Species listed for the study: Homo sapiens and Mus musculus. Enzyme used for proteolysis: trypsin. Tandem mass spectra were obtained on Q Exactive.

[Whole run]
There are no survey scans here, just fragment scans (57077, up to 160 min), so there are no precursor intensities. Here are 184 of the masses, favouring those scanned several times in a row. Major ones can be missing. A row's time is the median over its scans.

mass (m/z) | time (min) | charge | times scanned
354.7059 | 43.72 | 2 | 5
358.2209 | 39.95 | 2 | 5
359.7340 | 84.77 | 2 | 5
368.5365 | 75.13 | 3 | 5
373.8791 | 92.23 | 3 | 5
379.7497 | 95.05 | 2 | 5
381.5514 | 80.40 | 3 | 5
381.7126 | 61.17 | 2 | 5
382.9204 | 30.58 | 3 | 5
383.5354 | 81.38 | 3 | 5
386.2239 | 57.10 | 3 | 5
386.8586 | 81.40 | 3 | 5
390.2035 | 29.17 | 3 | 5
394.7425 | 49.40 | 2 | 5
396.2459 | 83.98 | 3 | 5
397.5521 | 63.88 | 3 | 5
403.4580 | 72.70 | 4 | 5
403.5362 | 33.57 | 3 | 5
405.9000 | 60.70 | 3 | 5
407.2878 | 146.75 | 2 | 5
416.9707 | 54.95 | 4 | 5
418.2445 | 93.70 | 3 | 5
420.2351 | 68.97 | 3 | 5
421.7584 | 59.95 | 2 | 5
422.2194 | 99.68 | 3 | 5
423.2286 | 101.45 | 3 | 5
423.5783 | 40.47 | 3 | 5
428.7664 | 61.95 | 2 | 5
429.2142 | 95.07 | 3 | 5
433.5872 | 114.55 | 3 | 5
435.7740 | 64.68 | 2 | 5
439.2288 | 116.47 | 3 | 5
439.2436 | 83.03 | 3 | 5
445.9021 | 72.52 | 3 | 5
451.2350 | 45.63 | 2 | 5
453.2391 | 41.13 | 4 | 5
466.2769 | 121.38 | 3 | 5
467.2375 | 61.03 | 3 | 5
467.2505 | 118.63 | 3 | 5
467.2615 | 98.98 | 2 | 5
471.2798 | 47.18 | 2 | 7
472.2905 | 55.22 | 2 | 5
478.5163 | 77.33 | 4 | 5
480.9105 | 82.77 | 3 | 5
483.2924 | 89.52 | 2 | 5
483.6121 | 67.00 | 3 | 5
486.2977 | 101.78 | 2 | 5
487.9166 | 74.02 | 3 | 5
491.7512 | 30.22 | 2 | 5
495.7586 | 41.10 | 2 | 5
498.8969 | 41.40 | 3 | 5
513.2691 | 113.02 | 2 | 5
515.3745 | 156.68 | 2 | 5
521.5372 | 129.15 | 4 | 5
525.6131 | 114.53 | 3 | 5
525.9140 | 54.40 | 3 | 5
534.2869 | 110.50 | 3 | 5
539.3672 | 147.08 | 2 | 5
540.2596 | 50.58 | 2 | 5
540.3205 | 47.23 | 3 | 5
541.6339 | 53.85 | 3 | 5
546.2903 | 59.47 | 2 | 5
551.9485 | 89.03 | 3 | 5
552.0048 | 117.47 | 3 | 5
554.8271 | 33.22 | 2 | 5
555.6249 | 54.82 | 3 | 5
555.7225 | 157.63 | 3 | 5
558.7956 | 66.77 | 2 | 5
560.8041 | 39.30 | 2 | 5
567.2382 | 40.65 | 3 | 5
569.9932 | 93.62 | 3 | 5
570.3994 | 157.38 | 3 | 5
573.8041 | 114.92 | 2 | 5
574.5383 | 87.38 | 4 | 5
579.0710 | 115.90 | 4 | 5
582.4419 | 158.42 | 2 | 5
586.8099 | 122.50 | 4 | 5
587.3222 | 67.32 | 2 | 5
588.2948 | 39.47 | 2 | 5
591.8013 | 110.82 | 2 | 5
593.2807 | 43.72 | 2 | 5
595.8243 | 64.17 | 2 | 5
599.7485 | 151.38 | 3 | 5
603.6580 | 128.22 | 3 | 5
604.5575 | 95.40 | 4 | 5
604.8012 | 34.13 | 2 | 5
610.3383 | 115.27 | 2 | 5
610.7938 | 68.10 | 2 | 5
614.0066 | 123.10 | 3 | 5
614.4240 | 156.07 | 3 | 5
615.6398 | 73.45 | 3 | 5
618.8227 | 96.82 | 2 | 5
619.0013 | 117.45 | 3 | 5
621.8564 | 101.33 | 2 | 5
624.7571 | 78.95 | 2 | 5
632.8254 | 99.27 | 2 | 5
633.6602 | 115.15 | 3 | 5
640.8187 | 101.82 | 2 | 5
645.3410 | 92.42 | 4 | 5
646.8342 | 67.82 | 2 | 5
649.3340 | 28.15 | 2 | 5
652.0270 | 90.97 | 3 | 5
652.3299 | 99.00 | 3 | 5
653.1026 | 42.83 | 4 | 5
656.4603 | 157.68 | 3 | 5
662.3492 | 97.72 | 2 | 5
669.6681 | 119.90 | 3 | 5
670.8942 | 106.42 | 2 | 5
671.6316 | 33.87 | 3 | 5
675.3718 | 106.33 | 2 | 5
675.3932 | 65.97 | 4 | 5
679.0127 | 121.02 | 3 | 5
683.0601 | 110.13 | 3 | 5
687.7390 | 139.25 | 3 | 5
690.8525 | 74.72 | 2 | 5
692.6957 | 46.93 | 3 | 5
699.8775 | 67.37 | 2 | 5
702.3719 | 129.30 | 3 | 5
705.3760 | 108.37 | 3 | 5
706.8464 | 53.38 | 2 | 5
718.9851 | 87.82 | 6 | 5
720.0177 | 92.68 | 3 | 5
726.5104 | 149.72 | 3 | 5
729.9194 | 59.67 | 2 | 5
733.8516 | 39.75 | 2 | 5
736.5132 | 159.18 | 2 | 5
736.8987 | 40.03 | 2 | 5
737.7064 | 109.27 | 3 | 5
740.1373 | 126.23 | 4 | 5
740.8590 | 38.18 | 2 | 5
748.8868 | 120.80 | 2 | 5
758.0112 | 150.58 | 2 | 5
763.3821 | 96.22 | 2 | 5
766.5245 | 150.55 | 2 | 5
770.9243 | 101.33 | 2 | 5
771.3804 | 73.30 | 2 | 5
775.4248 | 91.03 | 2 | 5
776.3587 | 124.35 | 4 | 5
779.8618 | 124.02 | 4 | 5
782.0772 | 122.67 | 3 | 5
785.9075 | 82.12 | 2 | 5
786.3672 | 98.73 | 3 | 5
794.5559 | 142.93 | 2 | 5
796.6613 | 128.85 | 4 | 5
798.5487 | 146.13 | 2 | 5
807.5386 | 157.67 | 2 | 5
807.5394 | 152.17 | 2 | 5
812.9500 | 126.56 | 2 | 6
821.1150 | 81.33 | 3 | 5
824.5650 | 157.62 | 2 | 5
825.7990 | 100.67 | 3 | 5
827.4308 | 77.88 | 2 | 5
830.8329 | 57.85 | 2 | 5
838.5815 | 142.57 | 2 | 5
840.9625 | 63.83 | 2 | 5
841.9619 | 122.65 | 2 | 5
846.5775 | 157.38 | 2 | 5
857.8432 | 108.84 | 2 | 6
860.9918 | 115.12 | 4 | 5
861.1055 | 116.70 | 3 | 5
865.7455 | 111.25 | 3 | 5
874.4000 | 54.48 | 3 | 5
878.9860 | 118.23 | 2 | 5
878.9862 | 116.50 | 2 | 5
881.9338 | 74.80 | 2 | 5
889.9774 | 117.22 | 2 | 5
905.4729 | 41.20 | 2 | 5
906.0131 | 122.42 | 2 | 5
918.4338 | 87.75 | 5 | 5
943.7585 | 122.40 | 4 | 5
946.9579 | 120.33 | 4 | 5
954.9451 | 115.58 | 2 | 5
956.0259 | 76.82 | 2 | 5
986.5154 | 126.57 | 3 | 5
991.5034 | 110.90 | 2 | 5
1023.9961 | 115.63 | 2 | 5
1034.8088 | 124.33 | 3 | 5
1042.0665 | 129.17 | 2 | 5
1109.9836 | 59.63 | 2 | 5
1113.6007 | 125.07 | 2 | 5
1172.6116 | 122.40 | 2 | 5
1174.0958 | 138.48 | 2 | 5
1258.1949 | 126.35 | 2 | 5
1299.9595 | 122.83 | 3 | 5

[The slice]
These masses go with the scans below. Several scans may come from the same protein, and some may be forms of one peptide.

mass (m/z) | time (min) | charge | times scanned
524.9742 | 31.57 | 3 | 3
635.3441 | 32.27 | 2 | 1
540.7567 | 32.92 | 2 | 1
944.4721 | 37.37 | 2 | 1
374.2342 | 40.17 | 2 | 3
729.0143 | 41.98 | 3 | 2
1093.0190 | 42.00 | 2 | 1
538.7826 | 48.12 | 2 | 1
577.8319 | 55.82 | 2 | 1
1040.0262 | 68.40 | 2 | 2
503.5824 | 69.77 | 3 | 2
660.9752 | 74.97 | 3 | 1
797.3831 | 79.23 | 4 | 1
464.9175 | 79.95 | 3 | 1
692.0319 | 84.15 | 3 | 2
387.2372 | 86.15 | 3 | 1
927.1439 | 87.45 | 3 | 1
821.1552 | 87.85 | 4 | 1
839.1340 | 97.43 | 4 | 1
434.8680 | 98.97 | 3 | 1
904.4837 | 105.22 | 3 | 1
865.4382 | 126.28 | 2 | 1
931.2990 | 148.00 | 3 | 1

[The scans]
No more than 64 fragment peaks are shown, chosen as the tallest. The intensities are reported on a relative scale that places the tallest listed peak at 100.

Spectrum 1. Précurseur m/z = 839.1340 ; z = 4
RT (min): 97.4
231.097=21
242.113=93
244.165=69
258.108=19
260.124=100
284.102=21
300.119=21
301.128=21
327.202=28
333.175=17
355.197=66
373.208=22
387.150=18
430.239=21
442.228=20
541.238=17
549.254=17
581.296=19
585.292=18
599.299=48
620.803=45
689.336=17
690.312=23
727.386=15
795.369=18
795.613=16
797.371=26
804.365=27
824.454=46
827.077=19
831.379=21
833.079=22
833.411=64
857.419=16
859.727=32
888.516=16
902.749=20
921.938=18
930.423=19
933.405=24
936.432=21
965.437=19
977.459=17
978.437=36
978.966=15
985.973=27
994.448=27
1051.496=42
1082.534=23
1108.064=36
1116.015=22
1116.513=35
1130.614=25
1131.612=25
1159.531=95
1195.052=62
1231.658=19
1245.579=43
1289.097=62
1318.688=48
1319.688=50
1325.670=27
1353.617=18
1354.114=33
ID: SATLSSTESTASEMQEEMKGSVEEPKPEEPK [confident]
Fragment ions: 244.17 = y2 | 599.30 = y5 | 727.39 = y6 | 824.45 = y7 | 1082.53 = y9 | 1325.67 = y12 | 857.42 = y15++ | 921.94 = y16++ | 985.97 = y17++ | 1051.50 = y18++ | 1116.02 = y19++ | 1159.53 = y20++ | 1195.05 = y21++ | 1245.58 = y22++ | 1289.10 = y23++ | 859.73 = y23+++ | 1353.62 = y24++ | 902.75 = y24+++ | 936.43 = y25+++ | 260.12 = b3 | 373.21 = b4 | 965.44 = b10 | 994.45 = b28+++ | 581.30 = y5-H2O | 977.46 = y17-NH3++ | 242.11 = b3-H2O | 355.20 = b4-H2O | 442.23 = b5-H2O | 231.10 = internal TE | 258.11 = internal QE | 387.15 = internal QEE | 1116.51 = y19++ 13C | 1354.11 = y24++ 13C

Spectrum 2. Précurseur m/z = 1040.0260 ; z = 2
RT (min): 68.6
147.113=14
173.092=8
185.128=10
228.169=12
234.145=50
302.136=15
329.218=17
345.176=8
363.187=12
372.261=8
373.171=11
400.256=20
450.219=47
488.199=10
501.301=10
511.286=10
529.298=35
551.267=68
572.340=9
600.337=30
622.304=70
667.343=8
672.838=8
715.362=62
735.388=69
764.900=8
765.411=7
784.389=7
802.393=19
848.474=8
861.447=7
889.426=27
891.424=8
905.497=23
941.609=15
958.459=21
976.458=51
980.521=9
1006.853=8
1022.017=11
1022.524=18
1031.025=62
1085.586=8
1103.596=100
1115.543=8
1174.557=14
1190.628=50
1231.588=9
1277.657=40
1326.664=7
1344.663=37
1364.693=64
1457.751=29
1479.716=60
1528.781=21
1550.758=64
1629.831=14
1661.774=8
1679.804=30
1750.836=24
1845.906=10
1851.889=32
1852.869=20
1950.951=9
ID: KVTAEADSSSPTGILATSESK [confident]
Fragment ions: 147.11 = y1 | 234.15 = y2 | 363.19 = y3 | 450.22 = y4 | 551.27 = y5 | 622.30 = y6 | 735.39 = y7 | 848.47 = y8 | 905.50 = y9 | 1103.60 = y11 | 1190.63 = y12 | 1277.66 = y13 | 1364.69 = y14 | 1479.72 = y15 | 1550.76 = y16 | 1679.80 = y17 | 1750.84 = y18 | 1851.89 = y19 | 1950.95 = y20 | 228.17 = b2 | 329.22 = b3 | 400.26 = b4 | 529.30 = b5 | 600.34 = b6 | 715.36 = b7 | 802.39 = b8 | 889.43 = b9 | 976.46 = b10 | 1174.56 = b12 | 1231.59 = b13 | 1344.66 = b14 | 672.84 = b14++ | 1457.75 = b15 | 1528.78 = b16 | 764.90 = b16++ | 1629.83 = b17 | 1845.91 = b19 | 345.18 = y3-H2O | 1085.59 = y11-H2O | 1661.77 = y17-H2O | 511.29 = b5-H2O | 784.39 = b8-H2O | 1326.66 = b14-H2O | 372.26 = a4 | 501.30 = a5 | 572.34 = a6 | 1031.03 = parent-H2O++ | 173.09 = internal TA | 185.13 = internal LA | 302.14 = internal TAE | 373.17 = internal TAEA

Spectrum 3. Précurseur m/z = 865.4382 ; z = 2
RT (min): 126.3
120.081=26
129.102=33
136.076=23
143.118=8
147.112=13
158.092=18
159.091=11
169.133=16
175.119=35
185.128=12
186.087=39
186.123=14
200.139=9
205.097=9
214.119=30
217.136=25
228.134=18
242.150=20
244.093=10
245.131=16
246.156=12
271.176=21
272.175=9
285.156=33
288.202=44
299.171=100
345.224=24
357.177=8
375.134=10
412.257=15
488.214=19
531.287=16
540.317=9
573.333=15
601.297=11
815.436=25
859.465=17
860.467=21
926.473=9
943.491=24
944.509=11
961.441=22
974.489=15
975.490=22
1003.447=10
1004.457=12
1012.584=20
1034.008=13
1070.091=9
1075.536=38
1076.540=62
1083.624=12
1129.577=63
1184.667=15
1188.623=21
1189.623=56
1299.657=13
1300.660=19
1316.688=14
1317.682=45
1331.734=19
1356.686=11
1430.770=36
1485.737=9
ID: IMENIWQNQGLDLR [confident]
Fragment ions: 175.12 = y1 | 288.20 = y2 | 573.33 = y5 | 815.44 = y7 | 943.49 = y8 | 1129.58 = y9 | 1356.69 = y11 | 1485.74 = y12 | 245.13 = b2 | 488.21 = b4 | 601.30 = b5 | 158.09 = y1-NH3 | 271.18 = y2-NH3 | 926.47 = y8-NH3 | 217.14 = a2 | 357.18 = internal ENI | 375.13 = internal MEN | 159.09 = imm. W
Looks chimeric with: NALLQLTDSQIADVAR, 2+, precursor 864.47. Ions: 186.09 = b2 | 246.16 = y2 | 299.17 = b3 | 345.22 = y3 | 412.26 = b4 | 531.29 = y5 | 859.47 = y8 | 974.49 = y9 | 1075.54 = y10 | 1188.62 = y11

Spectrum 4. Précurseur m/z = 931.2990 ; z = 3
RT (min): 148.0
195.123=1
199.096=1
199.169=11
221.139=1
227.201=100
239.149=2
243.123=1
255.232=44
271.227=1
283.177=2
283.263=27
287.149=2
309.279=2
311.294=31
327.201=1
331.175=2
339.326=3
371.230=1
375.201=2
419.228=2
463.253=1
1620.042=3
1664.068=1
ID: no peptide assigned

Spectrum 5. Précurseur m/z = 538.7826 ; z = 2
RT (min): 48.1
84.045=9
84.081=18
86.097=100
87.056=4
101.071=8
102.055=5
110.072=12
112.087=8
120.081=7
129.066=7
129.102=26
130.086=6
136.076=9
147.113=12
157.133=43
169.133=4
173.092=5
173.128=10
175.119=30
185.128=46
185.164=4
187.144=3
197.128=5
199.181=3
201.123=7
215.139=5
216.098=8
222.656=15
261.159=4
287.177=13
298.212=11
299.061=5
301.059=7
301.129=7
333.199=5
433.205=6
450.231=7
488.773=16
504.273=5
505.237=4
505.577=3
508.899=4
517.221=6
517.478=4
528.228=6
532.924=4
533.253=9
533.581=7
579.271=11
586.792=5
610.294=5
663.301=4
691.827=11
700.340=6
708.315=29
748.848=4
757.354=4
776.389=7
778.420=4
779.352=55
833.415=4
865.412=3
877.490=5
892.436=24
ID: ALIAEETSSR [confident]
Fragment ions: 175.12 = y1 | 450.23 = y4 | 579.27 = y5 | 708.32 = y6 | 779.35 = y7 | 892.44 = y8 | 185.13 = b2 | 298.21 = b3 | 433.21 = y4-NH3 | 157.13 = a2 | 84.05 = imm. E-H2O | 86.10 = imm. L/I | 102.06 = imm. E | 112.09 = imm. R-NH3

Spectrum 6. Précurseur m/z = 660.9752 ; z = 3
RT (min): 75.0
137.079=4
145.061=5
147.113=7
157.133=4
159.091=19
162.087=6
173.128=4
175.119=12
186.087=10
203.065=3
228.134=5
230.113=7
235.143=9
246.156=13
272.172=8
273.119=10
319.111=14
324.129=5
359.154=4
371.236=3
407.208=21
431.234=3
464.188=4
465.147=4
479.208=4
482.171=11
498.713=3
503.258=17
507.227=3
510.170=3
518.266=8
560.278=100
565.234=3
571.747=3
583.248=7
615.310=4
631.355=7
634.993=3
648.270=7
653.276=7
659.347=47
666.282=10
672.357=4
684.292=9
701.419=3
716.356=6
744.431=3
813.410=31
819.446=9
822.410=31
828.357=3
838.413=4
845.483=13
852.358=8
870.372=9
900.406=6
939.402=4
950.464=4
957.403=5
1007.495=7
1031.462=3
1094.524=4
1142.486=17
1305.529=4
ID: no peptide assigned

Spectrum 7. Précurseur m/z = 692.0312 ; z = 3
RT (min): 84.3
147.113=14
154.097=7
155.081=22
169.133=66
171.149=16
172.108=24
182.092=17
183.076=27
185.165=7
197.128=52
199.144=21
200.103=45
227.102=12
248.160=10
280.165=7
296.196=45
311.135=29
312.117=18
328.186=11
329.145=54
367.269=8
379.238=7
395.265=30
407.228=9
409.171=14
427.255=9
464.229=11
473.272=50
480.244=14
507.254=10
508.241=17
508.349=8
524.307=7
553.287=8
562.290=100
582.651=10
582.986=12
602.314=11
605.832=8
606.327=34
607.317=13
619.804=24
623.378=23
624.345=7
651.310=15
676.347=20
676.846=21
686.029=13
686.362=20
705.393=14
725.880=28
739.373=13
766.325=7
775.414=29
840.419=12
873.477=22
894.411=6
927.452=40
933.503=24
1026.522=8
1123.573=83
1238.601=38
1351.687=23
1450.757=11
ID: QAEPVVVLDPVSTHEPQTK [confident]
Fragment ions: 147.11 = y1 | 248.16 = y2 | 473.27 = y4 | 602.31 = y5 | 739.37 = y6 | 840.42 = y7 | 927.45 = y8 | 464.23 = y8++ | 1026.52 = y9 | 1123.57 = y10 | 562.29 = y10++ | 1238.60 = y11 | 619.80 = y11++ | 1351.69 = y12 | 676.35 = y12++ | 1450.76 = y13 | 725.88 = y13++ | 775.41 = y14++ | 873.48 = y16++ | 582.65 = y16+++ | 200.10 = b2 | 329.15 = b3 | 553.29 = y10-H2O++ | 182.09 = b2-H2O | 183.08 = b2-NH3 | 311.14 = b3-H2O | 312.12 = b3-NH3 | 409.17 = b4-NH3 | 507.25 = b5-H2O | 508.24 = b5-NH3 | 606.33 = b6-H2O | 705.39 = b7-H2O | 933.50 = b9-H2O | 172.11 = a2 | 686.03 = parent-H2O+++ | 686.36 = parent-NH3+++ | 169.13 = internal PV-CO | 171.15 = internal VV-CO | 197.13 = internal PV | 199.14 = internal VV | 227.10 = internal EP | 296.20 = internal PVV | 328.19 = internal VLD | 395.27 = internal PVVV | 427.26 = internal VVLD | 508.35 = internal PVVVL | 623.38 = internal PVVVLD | 651.31 = internal PVSTHE | 582.99 = y16+++ 13C | 676.85 = y12++ 13C

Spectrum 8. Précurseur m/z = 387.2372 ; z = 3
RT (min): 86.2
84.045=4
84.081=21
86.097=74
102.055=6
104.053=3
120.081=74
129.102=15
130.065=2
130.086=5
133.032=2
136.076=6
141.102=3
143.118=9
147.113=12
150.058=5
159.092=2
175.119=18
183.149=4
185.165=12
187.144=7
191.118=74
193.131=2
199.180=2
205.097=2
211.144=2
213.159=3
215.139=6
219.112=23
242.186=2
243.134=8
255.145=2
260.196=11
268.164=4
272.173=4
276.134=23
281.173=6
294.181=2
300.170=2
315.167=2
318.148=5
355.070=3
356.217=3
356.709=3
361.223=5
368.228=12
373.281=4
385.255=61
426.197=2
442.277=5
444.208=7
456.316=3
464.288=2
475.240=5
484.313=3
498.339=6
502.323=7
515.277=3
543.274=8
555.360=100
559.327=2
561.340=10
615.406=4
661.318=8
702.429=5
ID: TKDLSLEIIK [tentative]; TKDLSLELIK [tentative]
Leucine and isoleucine cannot be told apart here.
Fragment ions under the best match: 147.11 = y1 | 260.20 = y2 | 373.28 = y3 | 187.14 = y3++ | 502.32 = y4 | 615.41 = y5 | 129.10 = y1-H2O | 130.09 = y1-NH3 | 242.19 = y2-H2O | 484.31 = y4-H2O | 84.05 = imm. E-H2O | 84.08 = imm. K-NH3 | 86.10 = imm. L/I | 102.06 = imm. E

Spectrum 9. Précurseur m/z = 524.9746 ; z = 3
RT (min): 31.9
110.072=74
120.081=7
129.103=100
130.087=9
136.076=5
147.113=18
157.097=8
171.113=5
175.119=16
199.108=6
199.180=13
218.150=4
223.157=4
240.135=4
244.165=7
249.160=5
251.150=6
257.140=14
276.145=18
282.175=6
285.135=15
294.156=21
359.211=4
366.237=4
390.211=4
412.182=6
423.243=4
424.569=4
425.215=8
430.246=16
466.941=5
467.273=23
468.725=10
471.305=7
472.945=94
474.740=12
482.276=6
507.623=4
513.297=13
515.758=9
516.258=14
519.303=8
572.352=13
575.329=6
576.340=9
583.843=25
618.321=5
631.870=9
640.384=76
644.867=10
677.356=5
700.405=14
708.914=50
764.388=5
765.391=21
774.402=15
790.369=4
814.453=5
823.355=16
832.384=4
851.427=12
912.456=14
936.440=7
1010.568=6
ID: GVHLRPVNQTARPK [confident]
Fragment ions: 147.11 = y1 | 244.17 = y2 | 471.31 = y4 | 572.35 = y5 | 700.41 = y6 | 814.45 = y7 | 1010.57 = y9 | 583.84 = y10++ | 640.38 = y11++ | 708.91 = y12++ | 472.95 = y12+++ | 157.10 = b2 | 294.16 = b3 | 282.18 = b5++ | 130.09 = y1-NH3 | 575.33 = y10-NH3++ | 631.87 = y11-NH3++ | 276.15 = b3-H2O | 129.10 = a2 | 519.30 = parent-NH3+++ | 223.16 = internal HL-CO | 251.15 = internal HL | 467.27 = internal RPVN | 110.07 = imm. H

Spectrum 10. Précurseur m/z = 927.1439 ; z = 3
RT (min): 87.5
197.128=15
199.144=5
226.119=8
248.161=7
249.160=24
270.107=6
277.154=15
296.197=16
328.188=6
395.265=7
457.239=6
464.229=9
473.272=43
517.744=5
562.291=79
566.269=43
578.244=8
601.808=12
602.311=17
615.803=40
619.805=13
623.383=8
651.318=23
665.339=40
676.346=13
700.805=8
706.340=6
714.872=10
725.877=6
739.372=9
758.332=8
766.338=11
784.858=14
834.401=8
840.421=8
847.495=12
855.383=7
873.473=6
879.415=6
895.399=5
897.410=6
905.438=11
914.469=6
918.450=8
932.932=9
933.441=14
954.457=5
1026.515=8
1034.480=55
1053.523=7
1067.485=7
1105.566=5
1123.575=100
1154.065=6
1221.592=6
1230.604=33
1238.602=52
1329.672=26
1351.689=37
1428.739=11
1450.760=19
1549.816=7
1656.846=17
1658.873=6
Compared with scan 7, this peptide measures about 705.34 Da heavier. Recurring here: that scan's y10++, y11, y11++, y12, y12++, y13, y13++ and y16++. Shifted by that mass: scan 7's b2 to 905.44 (b8 here), b3 to 1034.48 (b9 here).
ID: YIDGEKQAEPVVVLDPVSTHEPQTK [confident]
Fragment ions: 248.16 = y2 | 473.27 = y4 | 602.31 = y5 | 739.37 = y6 | 840.42 = y7 | 464.23 = y8++ | 1026.52 = y9 | 1123.58 = y10 | 562.29 = y10++ | 1238.60 = y11 | 619.81 = y11++ | 1351.69 = y12 | 676.35 = y12++ | 1450.76 = y13 | 725.88 = y13++ | 1549.82 = y14 | 873.47 = y16++ | 277.15 = b2 | 578.24 = b5 | 706.34 = b6 | 834.40 = b7 | 905.44 = b8 | 1034.48 = b9 | 517.74 = b9++ | 566.27 = b10++ | 1230.60 = b11 | 615.80 = b11++ | 1329.67 = b12 | 665.34 = b12++ | 1428.74 = b13 | 714.87 = b13++ | 1656.85 = b15 | 1105.57 = y10-H2O | 249.16 = a2 | 197.13 = internal PV | 199.14 = internal VV | 226.12 = internal PQ | 296.20 = internal PVV | 328.19 = internal VLD | 395.27 = internal PVVV | 457.24 = internal EKQA

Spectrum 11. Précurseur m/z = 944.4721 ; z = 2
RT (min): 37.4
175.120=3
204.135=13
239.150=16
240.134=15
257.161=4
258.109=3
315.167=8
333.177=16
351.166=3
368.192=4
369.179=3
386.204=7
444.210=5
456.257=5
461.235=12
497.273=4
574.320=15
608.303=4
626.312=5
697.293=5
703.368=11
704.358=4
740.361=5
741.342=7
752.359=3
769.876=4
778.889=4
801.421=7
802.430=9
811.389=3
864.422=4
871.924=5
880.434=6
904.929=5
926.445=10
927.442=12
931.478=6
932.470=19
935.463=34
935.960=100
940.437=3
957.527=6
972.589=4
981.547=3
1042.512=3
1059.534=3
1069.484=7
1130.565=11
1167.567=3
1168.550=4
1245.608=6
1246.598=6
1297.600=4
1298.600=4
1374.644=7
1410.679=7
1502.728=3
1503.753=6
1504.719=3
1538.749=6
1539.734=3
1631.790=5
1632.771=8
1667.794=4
ID: QKEKEDAQEVELQEGK [confident]
Fragment ions: 204.14 = y2 | 333.18 = y3 | 461.24 = y4 | 574.32 = y5 | 703.37 = y6 | 802.43 = y7 | 931.48 = y8 | 1059.53 = y9 | 1130.57 = y10 | 1245.61 = y11 | 1374.64 = y12 | 1502.73 = y13 | 1631.79 = y14 | 880.43 = y15++ | 257.16 = b2 | 386.20 = b3 | 315.17 = y3-H2O | 444.21 = y4-NH3 | 1042.51 = y9-NH3 | 871.92 = y15-NH3++ | 239.15 = b2-H2O | 240.13 = b2-NH3 | 368.19 = b3-H2O | 369.18 = b3-NH3 | 497.27 = b4-NH3 | 626.31 = b5-NH3 | 740.36 = b6-H2O | 741.34 = b6-NH3 | 811.39 = b7-H2O | 940.44 = b8-NH3 | 1069.48 = b9-NH3 | 1167.57 = b10-H2O | 1168.55 = b10-NH3 | 1297.60 = b11-NH3 | 1410.68 = b12-NH3 | 1538.75 = b13-NH3 | 769.88 = b13-NH3++ | 1667.79 = b14-NH3 | 935.46 = parent-H2O++ | 935.96 = parent-NH3++ | 258.11 = internal QE | 1298.60 = b11-NH3 13C

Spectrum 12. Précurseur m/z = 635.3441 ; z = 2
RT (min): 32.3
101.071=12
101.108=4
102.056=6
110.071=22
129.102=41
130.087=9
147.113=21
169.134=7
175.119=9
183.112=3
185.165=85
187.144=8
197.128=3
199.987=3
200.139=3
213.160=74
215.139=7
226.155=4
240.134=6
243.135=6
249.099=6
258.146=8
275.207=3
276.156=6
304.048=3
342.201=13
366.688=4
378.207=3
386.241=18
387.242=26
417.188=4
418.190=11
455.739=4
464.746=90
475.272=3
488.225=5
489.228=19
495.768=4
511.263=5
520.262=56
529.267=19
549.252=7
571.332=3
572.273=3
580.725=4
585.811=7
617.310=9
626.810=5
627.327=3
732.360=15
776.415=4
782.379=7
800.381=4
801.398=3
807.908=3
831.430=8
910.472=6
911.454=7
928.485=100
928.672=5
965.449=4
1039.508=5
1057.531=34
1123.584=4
ID: VIEPVGNREEK [confident]
Fragment ions: 147.11 = y1 | 276.16 = y2 | 732.36 = y6 | 366.69 = y6++ | 831.43 = y7 | 928.49 = y8 | 464.75 = y8++ | 1057.53 = y9 | 529.27 = y9++ | 585.81 = y10++ | 213.16 = b2 | 342.20 = b3 | 1123.58 = b10 | 129.10 = y1-H2O | 130.09 = y1-NH3 | 258.15 = y2-H2O | 910.47 = y8-H2O | 911.45 = y8-NH3 | 455.74 = y8-H2O++ | 1039.51 = y9-H2O | 520.26 = y9-H2O++ | 185.17 = a2 | 169.13 = internal PV-CO | 197.13 = internal PV | 215.14 = internal IE-CO | 243.14 = internal IE | 101.11 = imm. K | 102.06 = imm. E

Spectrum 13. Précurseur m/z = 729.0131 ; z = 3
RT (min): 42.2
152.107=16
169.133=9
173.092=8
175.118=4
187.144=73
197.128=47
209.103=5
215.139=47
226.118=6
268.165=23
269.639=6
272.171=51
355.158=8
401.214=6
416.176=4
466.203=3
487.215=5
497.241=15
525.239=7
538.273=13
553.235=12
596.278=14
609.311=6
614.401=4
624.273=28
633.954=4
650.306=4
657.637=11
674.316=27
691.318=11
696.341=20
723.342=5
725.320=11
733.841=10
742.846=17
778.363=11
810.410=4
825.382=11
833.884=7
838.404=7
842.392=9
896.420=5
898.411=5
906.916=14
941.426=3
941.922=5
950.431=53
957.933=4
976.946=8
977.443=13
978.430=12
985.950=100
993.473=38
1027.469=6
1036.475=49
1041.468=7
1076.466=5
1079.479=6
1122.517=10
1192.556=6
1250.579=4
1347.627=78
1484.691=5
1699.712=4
ID: LTASEQAHPQEPAESAHEPR [confident]
Fragment ions: 175.12 = y1 | 272.17 = y2 | 401.21 = y3 | 538.27 = y4 | 269.64 = y4++ | 609.31 = y5 | 696.34 = y6 | 825.38 = y7 | 896.42 = y8 | 993.47 = y9 | 497.24 = y9++ | 1122.52 = y10 | 1250.58 = y11 | 1347.63 = y12 | 674.32 = y12++ | 1484.69 = y13 | 742.85 = y13++ | 778.36 = y14++ | 842.39 = y15++ | 906.92 = y16++ | 950.43 = y17++ | 633.95 = y17+++ | 985.95 = y18++ | 657.64 = y18+++ | 1036.48 = y19++ | 691.32 = y19+++ | 215.14 = b2 | 838.40 = b8 | 1192.56 = b11 | 733.84 = y13-H2O++ | 833.88 = y15-NH3++ | 941.43 = y17-H2O++ | 941.92 = y17-NH3++ | 976.95 = y18-H2O++ | 977.44 = y18-NH3++ | 1027.47 = y19-H2O++ | 197.13 = b2-H2O | 268.17 = b3-H2O | 187.14 = a2 | 810.41 = a8 | 723.34 = parent-NH3+++ | 173.09 = internal TA | 209.10 = internal AH | 226.12 = internal PQ | 355.16 = internal PQE | 416.18 = internal ASEQ | 466.20 = internal EQAH

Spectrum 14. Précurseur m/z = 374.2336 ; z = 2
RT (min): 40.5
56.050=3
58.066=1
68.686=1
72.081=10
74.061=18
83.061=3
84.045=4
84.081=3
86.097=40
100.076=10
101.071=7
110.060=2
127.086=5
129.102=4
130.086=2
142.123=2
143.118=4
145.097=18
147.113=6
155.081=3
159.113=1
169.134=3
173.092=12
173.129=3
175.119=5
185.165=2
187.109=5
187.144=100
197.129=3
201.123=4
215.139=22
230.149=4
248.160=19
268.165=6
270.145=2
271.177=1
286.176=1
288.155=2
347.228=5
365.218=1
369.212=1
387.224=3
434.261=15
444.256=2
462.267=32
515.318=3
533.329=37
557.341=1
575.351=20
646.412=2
ID: TLVSVTK [confident]
Fragment ions: 147.11 = y1 | 248.16 = y2 | 347.23 = y3 | 434.26 = y4 | 533.33 = y5 | 646.41 = y6 | 215.14 = b2 | 129.10 = y1-H2O | 130.09 = y1-NH3 | 230.15 = y2-H2O | 515.32 = y5-H2O | 197.13 = b2-H2O | 74.06 = a1 | 187.14 = a2 | 159.11 = internal VS-CO | 173.13 = internal VT-CO | 187.11 = internal VS | 201.12 = internal VT | 268.17 = internal VSV-H2O | 270.15 = internal SVT-H2O | 286.18 = internal VSV | 288.16 = internal SVT | 387.22 = internal VSVT | 72.08 = imm. V | 84.08 = imm. K-NH3 | 86.10 = imm. L/I

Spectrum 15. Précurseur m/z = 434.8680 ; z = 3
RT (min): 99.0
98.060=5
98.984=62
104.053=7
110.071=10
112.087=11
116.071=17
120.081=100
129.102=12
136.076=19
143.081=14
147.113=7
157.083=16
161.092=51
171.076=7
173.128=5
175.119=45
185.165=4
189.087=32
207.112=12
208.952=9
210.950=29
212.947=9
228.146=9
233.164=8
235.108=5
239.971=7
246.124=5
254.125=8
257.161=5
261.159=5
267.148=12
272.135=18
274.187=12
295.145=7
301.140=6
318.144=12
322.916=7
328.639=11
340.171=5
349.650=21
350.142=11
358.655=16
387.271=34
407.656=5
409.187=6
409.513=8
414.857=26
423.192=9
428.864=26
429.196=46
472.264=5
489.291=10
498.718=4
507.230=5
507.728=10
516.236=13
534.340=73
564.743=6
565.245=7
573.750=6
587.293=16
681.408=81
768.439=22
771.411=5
ID: RAPFDLFENR, carrying a calcium ion in place of two protons (+37.947 Da) at an undetermined site [fairly confident]
Fragment ions: 175.12 = y1 | 358.66 = y5++ | 573.75 = y9++ | 228.15 = b2 | 472.26 = b4 | 587.29 = b5 | 507.73 = b8++ | 564.74 = b9++ | 272.14 = y2-NH3 | 349.65 = y5-H2O++ | 350.14 = y5-NH3++ | 407.66 = y6-NH3++ | 498.72 = b8-H2O++ | 428.86 = parent-H2O+++ | 429.20 = parent-NH3+++ | 112.09 = imm. R-NH3 | 120.08 = imm. F | 565.25 = b9++ 13C

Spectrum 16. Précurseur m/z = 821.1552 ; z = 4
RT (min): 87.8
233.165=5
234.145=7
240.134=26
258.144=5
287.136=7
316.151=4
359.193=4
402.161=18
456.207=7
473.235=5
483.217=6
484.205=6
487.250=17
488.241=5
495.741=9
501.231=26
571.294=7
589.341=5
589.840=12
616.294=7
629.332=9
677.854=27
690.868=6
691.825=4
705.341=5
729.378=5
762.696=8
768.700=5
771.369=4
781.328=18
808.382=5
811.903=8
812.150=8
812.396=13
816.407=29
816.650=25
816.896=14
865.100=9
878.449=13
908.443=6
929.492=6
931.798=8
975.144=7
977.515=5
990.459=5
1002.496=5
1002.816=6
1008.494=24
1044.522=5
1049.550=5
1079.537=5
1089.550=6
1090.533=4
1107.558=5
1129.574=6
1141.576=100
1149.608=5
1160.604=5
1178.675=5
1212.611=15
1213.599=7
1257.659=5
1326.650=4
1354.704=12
ID: none found
Seems to contain ions of: VDTNAPDLSLEGPEGK, 2+, precursor 821.40. Ions: 316.15 = b3 | 487.25 = y5 | 501.23 = b5 | 616.29 = y6 | 729.38 = y7 | 816.41 = y8 | 929.49 = y9 | 1044.52 = y10 | 1141.58 = y11 | 1212.61 = y12 | 1326.65 = y13

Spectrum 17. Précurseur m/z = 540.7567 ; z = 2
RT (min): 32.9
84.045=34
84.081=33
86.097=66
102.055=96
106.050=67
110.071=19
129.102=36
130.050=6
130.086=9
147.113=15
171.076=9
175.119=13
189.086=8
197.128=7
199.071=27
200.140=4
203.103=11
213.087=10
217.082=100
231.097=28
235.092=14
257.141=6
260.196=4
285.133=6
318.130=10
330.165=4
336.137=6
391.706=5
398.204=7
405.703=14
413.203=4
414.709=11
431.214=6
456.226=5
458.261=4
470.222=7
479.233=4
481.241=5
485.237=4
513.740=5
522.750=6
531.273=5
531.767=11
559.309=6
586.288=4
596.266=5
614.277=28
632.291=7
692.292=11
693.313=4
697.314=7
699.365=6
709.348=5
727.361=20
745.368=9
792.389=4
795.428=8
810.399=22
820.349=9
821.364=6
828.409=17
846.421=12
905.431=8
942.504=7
ID: ESAKSELTES [confident]
Fragment ions: 106.05 = y1 | 235.09 = y2 | 336.14 = y3 | 217.08 = b2 | 632.29 = b6 | 745.37 = b7 | 846.42 = b8 | 318.13 = y3-H2O | 431.21 = y4-H2O | 199.07 = b2-H2O | 398.20 = b4-H2O | 485.24 = b5-H2O | 614.28 = b6-H2O | 727.36 = b7-H2O | 828.41 = b8-H2O | 414.71 = b8-H2O++ | 479.23 = b9-H2O++ | 102.06 = a1 | 189.09 = a2 | 200.14 = internal AK | 203.10 = internal TE-CO | 213.09 = internal TE-H2O | 231.10 = internal TE | 330.17 = internal SEL | 458.26 = internal KSEL | 84.05 = imm. E-H2O | 84.08 = imm. K-NH3 | 86.10 = imm. L/I

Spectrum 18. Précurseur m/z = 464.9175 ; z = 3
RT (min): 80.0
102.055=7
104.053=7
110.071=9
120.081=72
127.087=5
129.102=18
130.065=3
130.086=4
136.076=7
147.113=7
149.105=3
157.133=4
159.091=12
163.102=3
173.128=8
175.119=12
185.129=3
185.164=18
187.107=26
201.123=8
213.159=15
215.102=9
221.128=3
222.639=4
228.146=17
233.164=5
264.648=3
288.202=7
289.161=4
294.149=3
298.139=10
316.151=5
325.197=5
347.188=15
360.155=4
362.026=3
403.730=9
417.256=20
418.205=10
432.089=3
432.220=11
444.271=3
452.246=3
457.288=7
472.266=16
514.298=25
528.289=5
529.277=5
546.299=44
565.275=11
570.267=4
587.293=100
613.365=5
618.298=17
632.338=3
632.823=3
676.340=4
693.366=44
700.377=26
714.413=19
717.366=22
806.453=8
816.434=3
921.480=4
Relative to scan 15, this peptide measures about 90.15 Da heavier. Shared peaks include that scan's b2, b4 and b5. Shifted by that mass, divided by the ion's charge: that scan's y5++ to 403.73 (y6++ here).
ID: RAPFDLFENRK [confident]
Fragment ions: 147.11 = y1 | 417.26 = y3 | 546.30 = y4 | 693.37 = y5 | 347.19 = y5++ | 806.45 = y6 | 403.73 = y6++ | 921.48 = y7 | 228.15 = b2 | 325.20 = b3 | 163.10 = b3++ | 472.27 = b4 | 587.29 = b5 | 294.15 = b5++ | 700.38 = b6 | 129.10 = y1-H2O | 130.09 = y1-NH3 | 528.29 = y4-H2O | 529.28 = y4-NH3 | 264.65 = y4-H2O++ | 676.34 = y5-NH3 | 570.27 = b5-NH3 | 444.27 = a4 | 360.16 = internal PFD | 102.06 = imm. E | 120.08 = imm. F
Looks chimeric with: LVVWAADR, 2+, precursor 465.26. Ions: 175.12 = y1 | 213.16 = b2 | 432.22 = y4 | 618.30 = y5 | 717.37 = y6 | 816.43 = y7

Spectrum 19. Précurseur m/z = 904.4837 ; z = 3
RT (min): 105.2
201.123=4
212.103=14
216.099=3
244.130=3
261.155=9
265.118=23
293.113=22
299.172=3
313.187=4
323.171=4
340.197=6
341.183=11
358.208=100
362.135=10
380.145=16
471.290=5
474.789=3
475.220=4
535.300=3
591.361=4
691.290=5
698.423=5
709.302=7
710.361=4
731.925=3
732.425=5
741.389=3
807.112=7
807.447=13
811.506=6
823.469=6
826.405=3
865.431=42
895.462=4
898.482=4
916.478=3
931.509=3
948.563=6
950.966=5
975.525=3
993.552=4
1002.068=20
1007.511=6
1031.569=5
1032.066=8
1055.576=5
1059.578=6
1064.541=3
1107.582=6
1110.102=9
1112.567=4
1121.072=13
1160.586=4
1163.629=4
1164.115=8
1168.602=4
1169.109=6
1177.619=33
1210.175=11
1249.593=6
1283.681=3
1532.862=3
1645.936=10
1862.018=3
ID: YESLTDPSKLDSGKELHINLIPNK [confident]
Fragment ions: 261.16 = y2 | 358.21 = y3 | 471.29 = y4 | 698.42 = y6 | 811.51 = y7 | 948.56 = y8 | 474.79 = y8++ | 731.93 = y13++ | 1002.07 = y18++ | 1059.58 = y19++ | 1110.10 = y20++ | 1210.18 = y22++ | 807.11 = y22+++ | 293.11 = b2 | 380.15 = b3 | 709.30 = b6 | 1249.59 = b11 | 950.97 = b17++ | 1007.51 = b18++ | 1064.54 = b19++ | 1121.07 = b20++ | 1177.62 = b21++ | 244.13 = y2-NH3 | 340.20 = y3-H2O | 341.18 = y3-NH3 | 993.55 = y18-NH3++ | 362.14 = b3-H2O | 475.22 = b4-H2O | 691.29 = b6-H2O | 1112.57 = b20-NH3++ | 1168.60 = b21-H2O++ | 1169.11 = b21-NH3++ | 265.12 = a2 | 898.48 = parent-H2O+++ | 201.12 = internal SL | 212.10 = internal PN | 313.19 = internal PSK | 732.43 = y13++ 13C | 807.45 = y22+++ 13C

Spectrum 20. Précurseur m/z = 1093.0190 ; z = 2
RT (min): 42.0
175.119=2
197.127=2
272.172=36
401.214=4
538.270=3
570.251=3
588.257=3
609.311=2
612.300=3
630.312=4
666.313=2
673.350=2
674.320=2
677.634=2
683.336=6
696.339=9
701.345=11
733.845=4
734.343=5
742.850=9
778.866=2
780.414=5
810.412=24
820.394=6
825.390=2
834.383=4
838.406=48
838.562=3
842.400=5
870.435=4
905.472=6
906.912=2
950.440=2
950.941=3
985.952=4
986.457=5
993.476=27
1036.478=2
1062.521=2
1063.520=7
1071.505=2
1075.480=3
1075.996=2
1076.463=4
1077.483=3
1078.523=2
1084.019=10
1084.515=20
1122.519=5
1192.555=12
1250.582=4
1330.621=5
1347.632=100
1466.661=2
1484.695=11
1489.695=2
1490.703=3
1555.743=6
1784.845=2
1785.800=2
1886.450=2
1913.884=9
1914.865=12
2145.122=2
The same neutral mass as scan 13, in a different charge state and at about the same time. The peaks in common include that scan's y12++, y13, y13++, y15++, y16++, y17++, y18++ and y19++.
ID: LTASEQAHPQEPAESAHEPR [confident]
Fragment ions: 175.12 = y1 | 272.17 = y2 | 401.21 = y3 | 538.27 = y4 | 609.31 = y5 | 696.34 = y6 | 825.39 = y7 | 993.48 = y9 | 1122.52 = y10 | 1250.58 = y11 | 1347.63 = y12 | 674.32 = y12++ | 1484.70 = y13 | 742.85 = y13++ | 1555.74 = y14 | 842.40 = y15++ | 906.91 = y16++ | 950.44 = y17++ | 985.95 = y18++ | 1036.48 = y19++ | 630.31 = b6 | 701.35 = b7 | 838.41 = b8 | 1063.52 = b10 | 1192.56 = b11 | 1489.70 = b14 | 1784.85 = b17 | 1913.88 = b18 | 1330.62 = y12-NH3 | 1466.66 = y13-H2O | 733.85 = y13-H2O++ | 734.34 = y13-NH3++ | 197.13 = b2-H2O | 612.30 = b6-H2O | 683.34 = b7-H2O | 820.39 = b8-H2O | 673.35 = a7 | 810.41 = a8 | 1084.02 = parent-H2O++ | 1084.52 = parent-NH3++ | 950.94 = y17++ 13C | 986.46 = y18++ 13C | 1490.70 = b14 13C

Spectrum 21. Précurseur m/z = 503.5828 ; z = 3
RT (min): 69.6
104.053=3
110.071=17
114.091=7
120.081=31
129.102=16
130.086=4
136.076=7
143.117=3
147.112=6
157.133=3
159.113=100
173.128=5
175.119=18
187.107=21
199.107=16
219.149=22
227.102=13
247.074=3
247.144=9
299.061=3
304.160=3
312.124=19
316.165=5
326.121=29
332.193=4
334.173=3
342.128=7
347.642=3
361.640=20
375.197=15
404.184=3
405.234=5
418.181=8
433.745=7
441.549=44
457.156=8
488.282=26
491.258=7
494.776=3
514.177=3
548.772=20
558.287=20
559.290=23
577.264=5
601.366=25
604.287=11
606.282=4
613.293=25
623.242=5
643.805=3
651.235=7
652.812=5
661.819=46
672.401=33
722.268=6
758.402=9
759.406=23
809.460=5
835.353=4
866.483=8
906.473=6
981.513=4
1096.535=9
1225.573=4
ID: SVPEDDGHALLAER [confident]
Fragment ions: 175.12 = y1 | 304.16 = y2 | 375.20 = y3 | 488.28 = y4 | 601.37 = y5 | 672.40 = y6 | 809.46 = y7 | 405.23 = y7++ | 866.48 = y8 | 433.75 = y8++ | 981.51 = y9 | 491.26 = y9++ | 1096.54 = y10 | 548.77 = y10++ | 1225.57 = y11 | 613.29 = y11++ | 661.82 = y12++ | 441.55 = y12+++ | 187.11 = b2 | 604.29 = y11-H2O++ | 652.81 = y12-H2O++ | 159.11 = a2 | 199.11 = internal PE-CO | 227.10 = internal PE | 342.13 = internal PED | 457.16 = internal PEDD | 514.18 = internal PEDDG | 651.24 = internal PEDDGH | 110.07 = imm. H

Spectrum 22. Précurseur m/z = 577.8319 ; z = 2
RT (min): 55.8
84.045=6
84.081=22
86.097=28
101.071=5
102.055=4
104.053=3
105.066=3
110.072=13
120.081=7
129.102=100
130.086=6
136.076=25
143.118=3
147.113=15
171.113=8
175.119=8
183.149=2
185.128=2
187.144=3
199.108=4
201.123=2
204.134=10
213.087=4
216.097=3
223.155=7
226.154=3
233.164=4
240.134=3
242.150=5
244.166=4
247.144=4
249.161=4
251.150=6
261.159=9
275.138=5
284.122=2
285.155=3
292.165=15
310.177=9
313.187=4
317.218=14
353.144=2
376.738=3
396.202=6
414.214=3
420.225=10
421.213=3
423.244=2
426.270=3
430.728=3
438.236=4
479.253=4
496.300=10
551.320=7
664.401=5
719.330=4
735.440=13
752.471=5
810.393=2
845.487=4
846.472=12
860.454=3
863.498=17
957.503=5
ID: YKQALLQYK [confident]
Fragment ions: 147.11 = y1 | 310.18 = y2 | 438.24 = y3 | 551.32 = y4 | 664.40 = y5 | 735.44 = y6 | 863.50 = y7 | 496.30 = y8++ | 292.17 = b2 | 420.23 = b3 | 845.49 = b7 | 423.24 = b7++ | 129.10 = y1-H2O | 130.09 = y1-NH3 | 421.21 = y3-NH3 | 846.47 = y7-NH3 | 275.14 = b2-NH3 | 313.19 = internal QAL | 426.27 = internal QALL | 84.05 = imm. Q-NH3 | 84.08 = imm. K-NH3 | 86.10 = imm. L/I | 101.07 = imm. Q | 136.08 = imm. Y

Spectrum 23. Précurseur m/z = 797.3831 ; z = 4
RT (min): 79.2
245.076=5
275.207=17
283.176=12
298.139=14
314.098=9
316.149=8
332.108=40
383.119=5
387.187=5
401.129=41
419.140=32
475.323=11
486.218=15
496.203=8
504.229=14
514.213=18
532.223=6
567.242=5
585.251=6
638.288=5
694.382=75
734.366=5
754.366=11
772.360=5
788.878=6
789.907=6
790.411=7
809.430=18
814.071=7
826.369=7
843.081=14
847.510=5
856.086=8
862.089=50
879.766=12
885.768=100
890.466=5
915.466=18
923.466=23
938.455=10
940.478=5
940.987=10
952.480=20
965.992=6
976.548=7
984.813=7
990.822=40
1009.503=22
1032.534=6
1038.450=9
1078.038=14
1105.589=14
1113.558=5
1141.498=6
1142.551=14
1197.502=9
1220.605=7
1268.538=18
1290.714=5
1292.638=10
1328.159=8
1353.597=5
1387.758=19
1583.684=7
ID: SEDSIAGSGVEHSTPDTEPGKEESWVSIKK [confident]
Fragment ions: 275.21 = y2 | 475.32 = y4 | 847.51 = y7 | 283.18 = y7+++ | 976.55 = y8 | 1105.59 = y9 | 1290.71 = y11 | 1387.76 = y12 | 694.38 = y12++ | 809.43 = y14++ | 915.47 = y16++ | 965.99 = y17++ | 1009.50 = y18++ | 1078.04 = y19++ | 1142.55 = y20++ | 1220.61 = y22++ | 814.07 = y22+++ | 843.08 = y23+++ | 1292.64 = y24++ | 862.09 = y24+++ | 1328.16 = y25++ | 885.77 = y25+++ | 923.47 = y26+++ | 952.48 = y27+++ | 990.82 = y28+++ | 332.11 = b3 | 419.14 = b4 | 532.22 = b5 | 585.25 = b12++ | 314.10 = b3-H2O | 401.13 = b4-H2O | 514.21 = b5-H2O | 504.23 = a5 | 245.08 = internal ED | 298.14 = internal DSI-H2O | 316.15 = internal DSI | 387.19 = internal KEE

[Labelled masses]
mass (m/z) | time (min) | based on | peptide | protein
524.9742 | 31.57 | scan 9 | GVHLRPVNQTARPK | SHTN1
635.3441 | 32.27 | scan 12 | VIEPVGNREEK | PIK3CA
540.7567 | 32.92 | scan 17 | ESAKSELTES | AKAP12
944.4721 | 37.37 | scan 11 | QKEKEDAQEVELQEGK | AKAP12
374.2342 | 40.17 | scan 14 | TLVSVTK | HSP90AA1 (or a close relative)
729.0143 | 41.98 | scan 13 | LTASEQAHPQEPAESAHEPR | AKAP12
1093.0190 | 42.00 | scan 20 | LTASEQAHPQEPAESAHEPR | AKAP12
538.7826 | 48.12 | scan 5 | ALIAEETSSR | TBC1D8
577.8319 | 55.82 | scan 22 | YKQALLQYK | FKBP4
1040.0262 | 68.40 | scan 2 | KVTAEADSSSPTGILATSESK | SHTN1
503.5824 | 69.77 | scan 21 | SVPEDDGHALLAER | AKAP12
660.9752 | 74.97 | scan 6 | no label | -
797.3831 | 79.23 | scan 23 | SEDSIAGSGVEHSTPDTEPGKEESWVSIKK | AKAP12
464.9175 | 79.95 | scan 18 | RAPFDLFENRK | HSP90AA1
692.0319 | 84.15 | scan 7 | QAEPVVVLDPVSTHEPQTK | SHTN1
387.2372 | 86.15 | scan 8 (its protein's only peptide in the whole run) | TKDLSLEIIK (I or L uncertain) | ARID4A (rests on one peptide)
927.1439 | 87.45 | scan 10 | YIDGEKQAEPVVVLDPVSTHEPQTK | SHTN1
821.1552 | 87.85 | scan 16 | no label | -
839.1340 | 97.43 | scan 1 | SATLSSTESTASEMQEEMKGSVEEPKPEEPK | AKAP12
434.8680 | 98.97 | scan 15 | RAPFDLFENR, carrying a calcium ion in place of two protons (+37.947 Da) at an undetermined site | HSP90AA1
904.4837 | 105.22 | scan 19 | YESLTDPSKLDSGKELHINLIPNK | HSP90AA1 (or a close relative)
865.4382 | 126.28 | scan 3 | IMENIWQNQGLDLR | PIK3CA
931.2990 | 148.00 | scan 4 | no label | -

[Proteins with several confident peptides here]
- Scans 1, 11, 13, 17, 20, 21 and 23: 6 peptides of A-kinase anchor protein 12 (AKAP12, Q02952). These scans cover residues 350-369, 640-670, 780-809, 1674-1687, 1735-1750 and 1773-1782 of its 1782 residues.
- Scans 2, 7, 9 and 10: 4 peptides of Shootin-1 (SHTN1, A0MZ66). These scans cover residues 420-433, 485-505 and 569-593 of its 631 residues.
- Scans 3 and 12: 2 peptides of Phosphatidylinositol 4,5-bisphosphate 3-kinase catalytic subunit alpha isoform (PIK3CA, P42336). These scans cover residues 101-111 and 819-832 of its 1068 residues.
- Scans 14, 15, 18 and 19: 4 peptides of Heat shock protein HSP 90-alpha (HSP90AA1, P07900). These scans cover residues 61-84, 346-356 and 540-546 of its 732 residues. 2 of the peptides could also come from a close relative.